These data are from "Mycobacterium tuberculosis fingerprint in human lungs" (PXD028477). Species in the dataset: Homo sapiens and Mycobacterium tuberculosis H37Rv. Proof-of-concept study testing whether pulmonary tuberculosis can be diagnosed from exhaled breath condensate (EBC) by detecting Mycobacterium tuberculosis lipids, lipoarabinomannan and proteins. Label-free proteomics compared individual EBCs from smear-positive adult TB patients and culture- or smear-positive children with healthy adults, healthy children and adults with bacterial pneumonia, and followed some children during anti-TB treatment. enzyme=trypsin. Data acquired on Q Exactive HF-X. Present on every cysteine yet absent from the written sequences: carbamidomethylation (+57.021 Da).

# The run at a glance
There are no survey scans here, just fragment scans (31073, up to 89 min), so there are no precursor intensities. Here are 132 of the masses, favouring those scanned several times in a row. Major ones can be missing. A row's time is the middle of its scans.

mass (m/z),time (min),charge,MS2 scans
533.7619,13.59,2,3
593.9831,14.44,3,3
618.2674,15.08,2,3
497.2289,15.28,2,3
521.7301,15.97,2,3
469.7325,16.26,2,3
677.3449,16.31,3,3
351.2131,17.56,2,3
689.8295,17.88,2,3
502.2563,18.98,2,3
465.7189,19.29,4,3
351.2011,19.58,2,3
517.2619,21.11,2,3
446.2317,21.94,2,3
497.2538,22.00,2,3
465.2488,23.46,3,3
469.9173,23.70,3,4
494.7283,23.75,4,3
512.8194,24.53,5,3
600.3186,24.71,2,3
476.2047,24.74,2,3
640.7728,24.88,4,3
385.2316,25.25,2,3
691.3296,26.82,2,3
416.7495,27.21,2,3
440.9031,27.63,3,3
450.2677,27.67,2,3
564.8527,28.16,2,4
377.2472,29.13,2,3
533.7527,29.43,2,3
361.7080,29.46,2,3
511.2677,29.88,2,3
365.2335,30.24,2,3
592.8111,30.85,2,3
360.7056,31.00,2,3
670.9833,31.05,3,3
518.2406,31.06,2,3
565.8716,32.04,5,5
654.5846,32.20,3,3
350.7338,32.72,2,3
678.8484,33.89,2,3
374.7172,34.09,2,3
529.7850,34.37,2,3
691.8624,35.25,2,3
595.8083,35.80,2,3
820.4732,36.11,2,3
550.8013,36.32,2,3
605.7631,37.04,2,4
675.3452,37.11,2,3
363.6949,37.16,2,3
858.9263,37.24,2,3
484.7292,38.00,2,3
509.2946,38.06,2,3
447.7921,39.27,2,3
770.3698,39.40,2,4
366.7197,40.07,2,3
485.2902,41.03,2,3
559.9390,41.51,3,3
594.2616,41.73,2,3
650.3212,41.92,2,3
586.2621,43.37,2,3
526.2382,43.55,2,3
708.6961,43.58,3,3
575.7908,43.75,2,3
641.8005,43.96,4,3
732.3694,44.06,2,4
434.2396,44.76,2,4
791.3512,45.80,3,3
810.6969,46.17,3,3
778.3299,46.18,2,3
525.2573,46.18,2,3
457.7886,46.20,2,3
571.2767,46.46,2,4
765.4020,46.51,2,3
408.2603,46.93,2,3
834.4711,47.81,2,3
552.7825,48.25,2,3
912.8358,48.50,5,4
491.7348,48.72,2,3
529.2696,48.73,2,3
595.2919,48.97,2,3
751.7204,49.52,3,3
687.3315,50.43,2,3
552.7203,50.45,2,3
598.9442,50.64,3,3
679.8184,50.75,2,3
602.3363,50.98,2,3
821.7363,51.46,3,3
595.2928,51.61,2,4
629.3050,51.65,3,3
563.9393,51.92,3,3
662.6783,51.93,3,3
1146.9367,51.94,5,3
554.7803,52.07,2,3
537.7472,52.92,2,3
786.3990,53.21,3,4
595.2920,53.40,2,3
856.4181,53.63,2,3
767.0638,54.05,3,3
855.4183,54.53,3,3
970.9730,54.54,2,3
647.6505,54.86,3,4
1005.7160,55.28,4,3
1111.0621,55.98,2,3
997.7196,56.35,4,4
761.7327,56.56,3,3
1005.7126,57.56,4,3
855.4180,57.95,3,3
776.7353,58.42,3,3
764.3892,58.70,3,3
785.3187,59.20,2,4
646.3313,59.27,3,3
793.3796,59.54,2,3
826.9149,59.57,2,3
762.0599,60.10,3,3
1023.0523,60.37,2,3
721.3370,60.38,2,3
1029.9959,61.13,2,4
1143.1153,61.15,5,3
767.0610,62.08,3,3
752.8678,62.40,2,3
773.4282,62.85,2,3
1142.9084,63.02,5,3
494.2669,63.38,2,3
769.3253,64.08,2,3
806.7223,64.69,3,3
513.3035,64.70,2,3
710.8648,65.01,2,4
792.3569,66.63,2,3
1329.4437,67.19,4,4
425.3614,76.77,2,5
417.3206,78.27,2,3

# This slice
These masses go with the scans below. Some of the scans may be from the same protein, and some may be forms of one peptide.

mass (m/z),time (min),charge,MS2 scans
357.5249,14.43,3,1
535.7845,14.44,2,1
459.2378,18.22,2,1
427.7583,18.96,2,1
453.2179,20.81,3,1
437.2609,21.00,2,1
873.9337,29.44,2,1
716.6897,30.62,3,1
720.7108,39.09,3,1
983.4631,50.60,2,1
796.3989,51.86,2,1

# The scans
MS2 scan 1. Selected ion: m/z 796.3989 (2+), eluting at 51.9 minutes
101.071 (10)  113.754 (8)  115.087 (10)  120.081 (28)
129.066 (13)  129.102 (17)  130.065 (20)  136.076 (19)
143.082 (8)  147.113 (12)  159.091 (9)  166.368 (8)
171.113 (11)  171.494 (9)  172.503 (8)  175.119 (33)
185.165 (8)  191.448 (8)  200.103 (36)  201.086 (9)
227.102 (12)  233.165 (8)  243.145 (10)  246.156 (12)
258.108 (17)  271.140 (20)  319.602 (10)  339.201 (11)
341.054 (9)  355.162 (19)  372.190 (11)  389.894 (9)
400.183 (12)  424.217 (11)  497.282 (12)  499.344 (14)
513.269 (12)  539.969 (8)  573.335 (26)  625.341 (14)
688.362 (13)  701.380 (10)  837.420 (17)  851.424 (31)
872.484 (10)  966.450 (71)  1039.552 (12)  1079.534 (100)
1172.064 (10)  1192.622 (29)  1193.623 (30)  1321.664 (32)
Peak identities: internal AG-CO = 101.071, a(2) = 115.087, internal AG = 129.066, immonium Y = 136.076, b(2) = 143.082, internal VA = 171.113, y(1) = 175.119, b(3) = 200.103, internal AE = 201.086, a(4) = 243.145, y(2) = 246.156, internal GAE = 258.108, b(4) = 271.140, a(5) = 372.190, b(5) = 400.183, b(6) = 513.269, y(5) = 573.335, y(6) = 688.362, y(7) = 851.424, y(8) = 966.450, y(9) = 1079.534, y(10) = 1192.622, y(10) M+1 = 1193.623, y(11) = 1321.664
Best match: AAGAELLDYDEVVAR [high]
Source protein: Aspartyl/glutamyl-tRNA(Asn/Gln) amidotransferase subunit B (gatB, P9WN61, Mycobacterium tuberculosis)

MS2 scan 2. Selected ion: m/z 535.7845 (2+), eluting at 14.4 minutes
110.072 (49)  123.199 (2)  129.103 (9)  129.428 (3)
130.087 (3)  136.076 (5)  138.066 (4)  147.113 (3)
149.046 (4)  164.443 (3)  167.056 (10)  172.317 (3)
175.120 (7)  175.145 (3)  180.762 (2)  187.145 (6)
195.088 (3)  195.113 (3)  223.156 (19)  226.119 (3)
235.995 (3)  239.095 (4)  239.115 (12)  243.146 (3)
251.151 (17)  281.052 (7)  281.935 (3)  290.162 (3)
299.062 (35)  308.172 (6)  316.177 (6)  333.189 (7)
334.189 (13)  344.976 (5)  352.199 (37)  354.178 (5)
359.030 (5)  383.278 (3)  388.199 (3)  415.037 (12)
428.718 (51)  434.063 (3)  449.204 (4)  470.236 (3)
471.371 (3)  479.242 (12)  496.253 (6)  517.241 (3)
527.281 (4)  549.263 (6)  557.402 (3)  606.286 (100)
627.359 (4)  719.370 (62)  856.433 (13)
Peak identities: immonium H = 110.072, y(1) = 175.120, a(2) = 187.145, internal HI-CO = 223.156, internal TH = 239.115, internal HI = 251.151, internal HIG = 308.172, y(3) = 333.189, b(3)-H2O = 334.189, b(3) = 352.199, y(8)++ = 428.718, y(9)-H2O++ = 470.236, y(9)++ = 479.242, y(5) = 549.263, y(6) = 606.286, y(7) = 719.370, y(8) = 856.433
Best match: LTHIGSETGR [high]
Source protein: Aspartyl/glutamyl-tRNA(Asn/Gln) amidotransferase subunit B (gatB, P9WN61, Mycobacterium tuberculosis)

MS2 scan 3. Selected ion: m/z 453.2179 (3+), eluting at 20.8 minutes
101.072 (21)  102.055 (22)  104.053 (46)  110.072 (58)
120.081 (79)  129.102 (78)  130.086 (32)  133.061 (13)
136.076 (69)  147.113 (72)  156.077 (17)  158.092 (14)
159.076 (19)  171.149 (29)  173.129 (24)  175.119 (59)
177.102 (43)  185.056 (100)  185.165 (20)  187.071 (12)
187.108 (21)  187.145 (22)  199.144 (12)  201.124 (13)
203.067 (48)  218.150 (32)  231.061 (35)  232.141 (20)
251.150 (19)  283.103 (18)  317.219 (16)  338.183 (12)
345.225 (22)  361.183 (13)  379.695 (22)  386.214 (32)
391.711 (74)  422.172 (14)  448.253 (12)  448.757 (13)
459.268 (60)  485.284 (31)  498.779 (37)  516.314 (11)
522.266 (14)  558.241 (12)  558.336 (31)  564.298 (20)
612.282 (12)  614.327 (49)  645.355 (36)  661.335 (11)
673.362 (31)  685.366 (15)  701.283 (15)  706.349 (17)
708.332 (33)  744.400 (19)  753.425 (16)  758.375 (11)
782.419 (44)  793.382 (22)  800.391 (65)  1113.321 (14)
Peak identities: immonium Q = 101.072, immonium E = 102.055, immonium M = 104.053, immonium H = 110.072, y(1)-H2O = 129.102, y(1)-NH3 = 130.086, y(1) = 147.113, y(2)-NH3 = 201.124, a(2) = 203.067, y(2) = 218.150, b(2) = 231.061, y(3) = 317.219, y(7)++ = 391.711, y(8)++ = 448.253, y(8)++ M+1 = 448.757, y(9)++ = 498.779, y(5) = 516.314, y(10)++ = 564.298, y(6) = 645.355, y(7) = 782.419
Best match: DDMTLHEAQVAK [high]
Source protein: Methoxy mycolic acid synthase MmaA3 (mmaA3, P0CH91, Mycobacterium tuberculosis)

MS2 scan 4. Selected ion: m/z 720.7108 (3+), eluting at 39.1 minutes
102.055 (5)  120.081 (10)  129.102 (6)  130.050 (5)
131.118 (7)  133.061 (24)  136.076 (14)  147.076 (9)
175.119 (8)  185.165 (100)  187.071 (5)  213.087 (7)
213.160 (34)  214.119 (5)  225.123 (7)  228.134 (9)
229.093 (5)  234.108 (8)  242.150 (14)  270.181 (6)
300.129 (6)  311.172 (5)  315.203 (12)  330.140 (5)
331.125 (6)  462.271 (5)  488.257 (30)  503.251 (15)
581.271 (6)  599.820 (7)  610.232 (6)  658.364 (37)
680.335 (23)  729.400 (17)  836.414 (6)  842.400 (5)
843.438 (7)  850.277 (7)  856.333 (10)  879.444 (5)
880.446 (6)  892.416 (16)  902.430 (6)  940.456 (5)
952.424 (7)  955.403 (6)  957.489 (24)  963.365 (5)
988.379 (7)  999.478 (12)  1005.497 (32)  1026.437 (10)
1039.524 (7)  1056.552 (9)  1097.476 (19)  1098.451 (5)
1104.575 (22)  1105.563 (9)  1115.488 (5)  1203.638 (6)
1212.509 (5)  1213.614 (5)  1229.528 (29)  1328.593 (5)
Peak identities: immonium E = 102.055, y(1) = 175.119, internal GIG = 228.134, internal AGI = 242.150, internal NNA = 300.129, y(5) = 488.257, b(10)++ = 503.251, b(6) = 581.271, y(7) = 658.364, b(7) = 680.335, y(8) = 729.400, y(9) = 843.438, b(9) = 892.416, y(10)-NH3 = 940.456, y(10) = 957.489, b(10) = 1005.497, y(11)-NH3 = 1039.524, y(11) = 1056.552, b(11) = 1104.575, b(12) = 1203.638
Best match: VSAEHGVPDIVVNNAGIGQAGR [high]
Source protein: Probable oxidoreductase EphD (ephD, P9WGS3, Mycobacterium tuberculosis)

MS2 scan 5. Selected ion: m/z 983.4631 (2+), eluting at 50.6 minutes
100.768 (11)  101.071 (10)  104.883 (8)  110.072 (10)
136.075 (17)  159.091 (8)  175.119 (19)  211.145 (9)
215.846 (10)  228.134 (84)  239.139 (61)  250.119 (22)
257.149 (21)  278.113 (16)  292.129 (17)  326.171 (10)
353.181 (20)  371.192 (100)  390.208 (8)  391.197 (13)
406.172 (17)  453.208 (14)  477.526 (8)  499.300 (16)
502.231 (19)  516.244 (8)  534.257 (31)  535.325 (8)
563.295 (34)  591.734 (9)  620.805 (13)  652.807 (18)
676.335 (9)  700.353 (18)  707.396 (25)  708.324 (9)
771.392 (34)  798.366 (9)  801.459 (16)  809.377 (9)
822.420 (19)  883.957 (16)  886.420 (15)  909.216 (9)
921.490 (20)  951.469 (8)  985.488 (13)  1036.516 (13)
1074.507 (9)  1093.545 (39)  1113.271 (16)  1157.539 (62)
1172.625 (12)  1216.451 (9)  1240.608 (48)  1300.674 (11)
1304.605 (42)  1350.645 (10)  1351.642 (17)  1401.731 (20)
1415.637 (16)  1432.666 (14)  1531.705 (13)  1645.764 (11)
Peak identities: immonium Q = 101.071, immonium H = 110.072, immonium Y = 136.075, y(1) = 175.119, internal IN = 228.134, b(2)-H2O = 239.139, internal NY-CO = 250.119, b(2) = 257.149, internal NY = 278.113, internal YQ = 292.129, b(3)-H2O = 353.181, b(3) = 371.192, internal INY = 391.197, internal NYQ = 406.172, y(5)-CH4SO = 499.300, b(4)-H2O = 516.244, b(4) = 534.257, y(5) = 563.295, y(12)-CH4SO++ = 620.805, y(12)++ = 652.807, y(6) = 700.353, y(7)-CH4SO = 707.396, y(13)-NH3++ = 708.324, y(7) = 771.392, y(14)++ = 798.366, b(6) = 809.377, y(8)-CH4SO = 822.420, y(8) = 886.420, y(9)-CH4SO = 921.490, y(9) = 985.488, y(10)-CH4SO = 1036.516, y(11)-CH4SO = 1093.545, y(11) = 1157.539, y(12)-CH4SO = 1240.608, y(12) = 1304.605, y(13)-NH3 = 1415.637, y(13) = 1432.666, y(15)-CH4SO = 1645.764
Best match: [Acetyl]-TINYQFGDVDAHGAM[Oxidation]IR [high]
Source protein: ESAT-6-like protein EsxL (esxL, P9WNJ5, Mycobacterium tuberculosis) (or a close relative)

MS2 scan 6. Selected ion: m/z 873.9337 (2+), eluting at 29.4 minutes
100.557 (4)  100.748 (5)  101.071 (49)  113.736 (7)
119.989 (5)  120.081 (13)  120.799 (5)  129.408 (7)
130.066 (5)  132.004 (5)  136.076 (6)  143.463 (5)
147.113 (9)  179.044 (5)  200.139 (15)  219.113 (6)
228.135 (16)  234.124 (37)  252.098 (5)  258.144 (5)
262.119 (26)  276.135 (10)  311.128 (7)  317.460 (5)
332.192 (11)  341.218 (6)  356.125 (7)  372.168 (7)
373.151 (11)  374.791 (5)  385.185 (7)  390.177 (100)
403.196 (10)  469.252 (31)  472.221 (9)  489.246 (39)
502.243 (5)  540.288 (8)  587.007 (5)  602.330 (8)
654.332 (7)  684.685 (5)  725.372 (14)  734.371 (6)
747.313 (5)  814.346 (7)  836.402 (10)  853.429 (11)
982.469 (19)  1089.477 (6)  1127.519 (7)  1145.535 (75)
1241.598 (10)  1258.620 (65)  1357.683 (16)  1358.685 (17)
Peak identities: immonium Q = 101.071, immonium F = 120.081, immonium Y = 136.076, y(1) = 147.113, internal QV-CO = 200.139, internal QV = 228.135, a(2) = 234.124, y(2)-NH3 = 258.144, b(2) = 262.119, internal FQ = 276.135, y(3) = 332.192, internal QVI = 341.218, b(3)-H2O = 372.168, b(3)-NH3 = 373.151, internal QANA = 385.185, b(3) = 390.177, y(4) = 469.252, b(4)-NH3 = 472.221, b(4) = 489.246, y(5) = 540.288, b(5) = 602.330, y(6) = 654.332, y(7) = 725.372, y(13)-H2O++ = 734.371, y(8)-NH3 = 836.402, y(8) = 853.429, y(9) = 982.469, y(10)-H2O = 1127.519, y(10) = 1145.535, y(11)-NH3 = 1241.598, y(11) = 1258.620, y(12) = 1357.683, y(12) M+1 = 1358.685
Best match: NFQVIYEQANAHGQK [high]
Source protein: ESAT-6-like protein EsxL (esxL, P9WNJ5, Mycobacterium tuberculosis) (or a close relative)

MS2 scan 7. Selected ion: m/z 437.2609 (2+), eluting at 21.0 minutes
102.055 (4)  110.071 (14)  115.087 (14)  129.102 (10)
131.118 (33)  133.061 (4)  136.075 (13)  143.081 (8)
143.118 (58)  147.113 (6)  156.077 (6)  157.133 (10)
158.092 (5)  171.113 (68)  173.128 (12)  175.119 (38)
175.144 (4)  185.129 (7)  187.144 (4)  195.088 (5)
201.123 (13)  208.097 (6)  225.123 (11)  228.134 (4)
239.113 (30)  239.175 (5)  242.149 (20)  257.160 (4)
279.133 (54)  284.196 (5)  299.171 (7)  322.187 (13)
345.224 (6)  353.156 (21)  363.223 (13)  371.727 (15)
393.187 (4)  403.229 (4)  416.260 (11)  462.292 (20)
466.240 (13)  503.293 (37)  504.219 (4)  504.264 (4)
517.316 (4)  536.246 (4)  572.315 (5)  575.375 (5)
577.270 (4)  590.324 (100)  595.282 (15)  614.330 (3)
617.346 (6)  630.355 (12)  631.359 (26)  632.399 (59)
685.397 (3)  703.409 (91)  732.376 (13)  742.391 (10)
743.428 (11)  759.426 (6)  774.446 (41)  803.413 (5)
Peak identities: internal AA-CO = 115.087, internal AA = 143.081, a(2) = 143.118, internal AL-CO = 157.133, y(1)-NH3 = 158.092, b(2) = 171.113, internal LS-CO = 173.128, y(1) = 175.119, internal AL = 185.129, internal LS = 201.123, internal AAV = 242.149, y(2)-NH3 = 257.160, b(3) = 284.196, y(3) = 345.224, y(4) = 416.260, y(5) = 503.293, y(6)-H2O = 572.315, y(6) = 590.324, y(7)-H2O = 685.397, y(7) = 703.409, y(8) = 774.446
Best match: VALSSAAVR [high]
Source protein: Probable oxidoreductase EphD (ephD, P9WGS3, Mycobacterium tuberculosis)

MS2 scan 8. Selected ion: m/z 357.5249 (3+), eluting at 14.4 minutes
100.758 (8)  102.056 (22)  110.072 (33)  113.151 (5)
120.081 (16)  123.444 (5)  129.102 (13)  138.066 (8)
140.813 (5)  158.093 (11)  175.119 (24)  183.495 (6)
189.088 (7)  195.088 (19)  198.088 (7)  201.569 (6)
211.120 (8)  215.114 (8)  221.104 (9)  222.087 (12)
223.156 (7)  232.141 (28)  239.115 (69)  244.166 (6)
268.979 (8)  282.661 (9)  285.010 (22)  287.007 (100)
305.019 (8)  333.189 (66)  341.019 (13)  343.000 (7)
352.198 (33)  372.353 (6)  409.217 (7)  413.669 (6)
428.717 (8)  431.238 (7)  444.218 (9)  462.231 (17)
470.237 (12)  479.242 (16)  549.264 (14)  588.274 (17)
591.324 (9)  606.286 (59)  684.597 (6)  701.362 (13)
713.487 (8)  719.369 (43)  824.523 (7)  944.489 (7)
The same neutral mass as scan 2, in a different charge state and at about the same time. Shared peaks include scan 2's b(3), y(1), y(3), y(5), y(6), y(7), y(8)++ and y(9)++.
Peak identities: immonium E = 102.056, immonium H = 110.072, y(1)-NH3 = 158.093, y(1) = 175.119, internal TH-CO = 211.120, y(2)-NH3 = 215.114, internal TH-H2O = 221.104, y(2) = 232.141, internal TH = 239.115, y(3) = 333.189, b(3) = 352.198, internal THIG = 409.217, y(8)++ = 428.717, y(4)-H2O = 444.218, y(4) = 462.231, y(9)-H2O++ = 470.237, y(9)++ = 479.242, y(5) = 549.264, y(6)-H2O = 588.274, b(6)-H2O = 591.324, y(6) = 606.286, y(7)-H2O = 701.362, y(7) = 719.369
Best match: LTHIGSETGR [high]
Source protein: Aspartyl/glutamyl-tRNA(Asn/Gln) amidotransferase subunit B (gatB, P9WN61, Mycobacterium tuberculosis)

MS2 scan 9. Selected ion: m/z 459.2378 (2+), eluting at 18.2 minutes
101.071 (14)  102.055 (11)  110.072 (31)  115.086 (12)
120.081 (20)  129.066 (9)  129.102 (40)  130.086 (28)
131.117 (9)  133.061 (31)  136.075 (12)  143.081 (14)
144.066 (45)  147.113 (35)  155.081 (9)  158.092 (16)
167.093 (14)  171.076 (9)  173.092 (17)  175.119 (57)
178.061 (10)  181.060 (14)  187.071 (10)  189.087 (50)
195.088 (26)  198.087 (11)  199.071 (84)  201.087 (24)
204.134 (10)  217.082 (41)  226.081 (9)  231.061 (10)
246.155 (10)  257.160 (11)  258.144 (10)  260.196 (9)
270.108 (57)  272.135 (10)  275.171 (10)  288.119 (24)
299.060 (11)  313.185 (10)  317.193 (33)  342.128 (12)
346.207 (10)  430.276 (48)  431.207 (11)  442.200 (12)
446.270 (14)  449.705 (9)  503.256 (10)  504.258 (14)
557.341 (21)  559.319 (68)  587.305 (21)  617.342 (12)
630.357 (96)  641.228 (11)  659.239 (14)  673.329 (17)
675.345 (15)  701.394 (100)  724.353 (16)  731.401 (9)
Peak identities: immonium E = 102.055, internal AA-CO = 115.086, internal AA = 143.081, internal TA-H2O = 155.081, y(1)-NH3 = 158.092, internal TA = 173.092, y(1) = 175.119, a(2) = 189.087, b(2)-H2O = 199.071, internal AE = 201.087, b(2) = 217.082, y(2) = 246.155, b(3)-H2O = 270.108, b(3) = 288.119, y(3) = 317.193, y(4) = 430.276, y(5) = 559.319, y(6) = 630.357, y(7) = 701.394
Best match: DTAAEIAAR [high]
Source protein: Probable oxidoreductase EphD (ephD, P9WGS3, Mycobacterium tuberculosis)

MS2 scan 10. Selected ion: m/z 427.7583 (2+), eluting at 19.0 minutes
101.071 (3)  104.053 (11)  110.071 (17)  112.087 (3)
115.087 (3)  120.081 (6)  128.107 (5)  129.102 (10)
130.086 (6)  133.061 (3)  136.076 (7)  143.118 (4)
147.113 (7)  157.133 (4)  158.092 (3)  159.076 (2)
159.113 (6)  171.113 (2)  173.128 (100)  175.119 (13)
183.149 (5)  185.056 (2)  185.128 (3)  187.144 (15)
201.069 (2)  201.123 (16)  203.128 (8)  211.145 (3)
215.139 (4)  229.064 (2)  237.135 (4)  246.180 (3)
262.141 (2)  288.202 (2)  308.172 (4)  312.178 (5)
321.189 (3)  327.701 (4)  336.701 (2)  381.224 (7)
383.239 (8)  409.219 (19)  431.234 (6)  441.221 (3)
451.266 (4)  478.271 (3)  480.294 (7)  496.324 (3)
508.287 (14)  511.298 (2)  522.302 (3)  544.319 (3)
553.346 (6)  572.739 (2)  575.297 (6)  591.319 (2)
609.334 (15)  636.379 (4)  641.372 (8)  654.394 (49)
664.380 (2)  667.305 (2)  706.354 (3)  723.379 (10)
Peak identities: immonium H = 110.071, y(1)-H2O = 129.102, y(1)-NH3 = 130.086, internal GL-CO = 143.118, y(1) = 147.113, internal TG = 159.076, internal GL = 171.113, a(2) = 173.128, internal IT-CO = 187.144, b(2) = 201.123, internal IT = 215.139, internal HV = 237.135, y(2) = 246.180, internal GLH = 308.172, y(6)++ = 327.701, y(3) = 383.239, internal TGLH = 409.219, y(4) = 496.324, y(5) = 553.346, b(6)-H2O = 591.319, b(6) = 609.334, y(6)-H2O = 636.379, y(6) = 654.394
Best match: SITGLHVK [high]
Source protein: Methoxy mycolic acid synthase MmaA3 (mmaA3, P0CH91, Mycobacterium tuberculosis)

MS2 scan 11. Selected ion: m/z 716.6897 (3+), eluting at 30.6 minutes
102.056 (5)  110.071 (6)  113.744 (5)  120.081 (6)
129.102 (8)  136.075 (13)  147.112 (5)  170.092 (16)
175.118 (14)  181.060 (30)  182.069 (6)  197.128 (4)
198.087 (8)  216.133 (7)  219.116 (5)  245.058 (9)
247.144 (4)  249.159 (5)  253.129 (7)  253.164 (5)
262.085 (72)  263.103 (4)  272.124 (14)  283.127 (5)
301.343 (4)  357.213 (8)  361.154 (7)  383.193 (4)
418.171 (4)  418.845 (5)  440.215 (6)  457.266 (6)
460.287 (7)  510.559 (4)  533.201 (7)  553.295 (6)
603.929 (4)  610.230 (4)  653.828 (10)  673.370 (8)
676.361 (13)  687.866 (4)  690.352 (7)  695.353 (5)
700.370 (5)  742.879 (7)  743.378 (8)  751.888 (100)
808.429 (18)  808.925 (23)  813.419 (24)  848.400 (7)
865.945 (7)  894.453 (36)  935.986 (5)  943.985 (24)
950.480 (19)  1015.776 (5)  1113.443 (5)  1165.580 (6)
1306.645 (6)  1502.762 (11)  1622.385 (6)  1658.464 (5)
Peak identities: immonium E = 102.056, immonium H = 110.071, y(1) = 175.118, internal PV = 197.128, b(2)-CH4SO = 198.087, b(2)-NH3 = 245.058, b(2) = 262.085, internal VGD = 272.124, b(3) = 361.154, internal GDIP = 383.193, b(4) = 418.171, internal PVDQ = 440.215, y(4) = 460.287, b(5) = 533.201, internal PVDQI = 553.295, y(11)++ = 653.828, y(6) = 676.361, internal PVDQIH = 690.352, prec-CH4SO+++ = 695.353, y(13)-H2O++ = 742.879, y(13)-NH3++ = 743.378, y(13)++ = 751.888, y(14)++ = 808.429, y(14)++ M+1 = 808.925, y(7) = 813.419, y(15)++ = 865.945, y(16)++ = 894.453, y(17)++ = 943.985, y(8) = 950.480, y(11) = 1306.645, y(13) = 1502.762
Best match: NM[Oxidation]VGDIPVDQIHHSETLAR [high]
Source protein: Probable oxidoreductase EphD (ephD, P9WGS3, Mycobacterium tuberculosis)

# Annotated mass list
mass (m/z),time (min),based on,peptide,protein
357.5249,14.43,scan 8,LTHIGSETGR,gatB
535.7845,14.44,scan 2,LTHIGSETGR,gatB
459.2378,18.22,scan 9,DTAAEIAAR,ephD
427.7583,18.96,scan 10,SITGLHVK,mmaA3
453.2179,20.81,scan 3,DDMTLHEAQVAK,mmaA3
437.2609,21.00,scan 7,VALSSAAVR,ephD
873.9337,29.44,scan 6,NFQVIYEQANAHGQK,esxL (or a close relative)
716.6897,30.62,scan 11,NM[Oxidation]VGDIPVDQIHHSETLAR,ephD
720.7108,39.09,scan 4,VSAEHGVPDIVVNNAGIGQAGR,ephD
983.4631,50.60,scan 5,[Acetyl]-TINYQFGDVDAHGAM[Oxidation]IR,esxL (or a close relative)
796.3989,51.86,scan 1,AAGAELLDYDEVVAR,gatB

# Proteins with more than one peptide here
- Scans 1, 2 and 8: 2 peptides of Aspartyl/glutamyl-tRNA(Asn/Gln) amidotransferase subunit B (gatB, P9WN61, Mycobacterium tuberculosis). These scans cover residues 10-24 and 153-162 of its 509 residues.
- Scans 3 and 10: 2 peptides of Methoxy mycolic acid synthase MmaA3 (mmaA3, P0CH91, Mycobacterium tuberculosis). These scans cover residues 47-58 and 174-181 of its 293 residues.
- Scans 4, 7, 9 and 11: 4 peptides of Probable oxidoreductase EphD (ephD, P9WGS3, Mycobacterium tuberculosis). These scans cover residues 184-192, 194-212, 363-371 and 395-416 of its 592 residues.
- Scans 5 and 6: 2 peptides of ESAT-6-like protein EsxL (esxL, P9WNJ5, Mycobacterium tuberculosis). These scans cover residues 2-18 and 60-74 of its 94 residues. Each could also come from a close relative.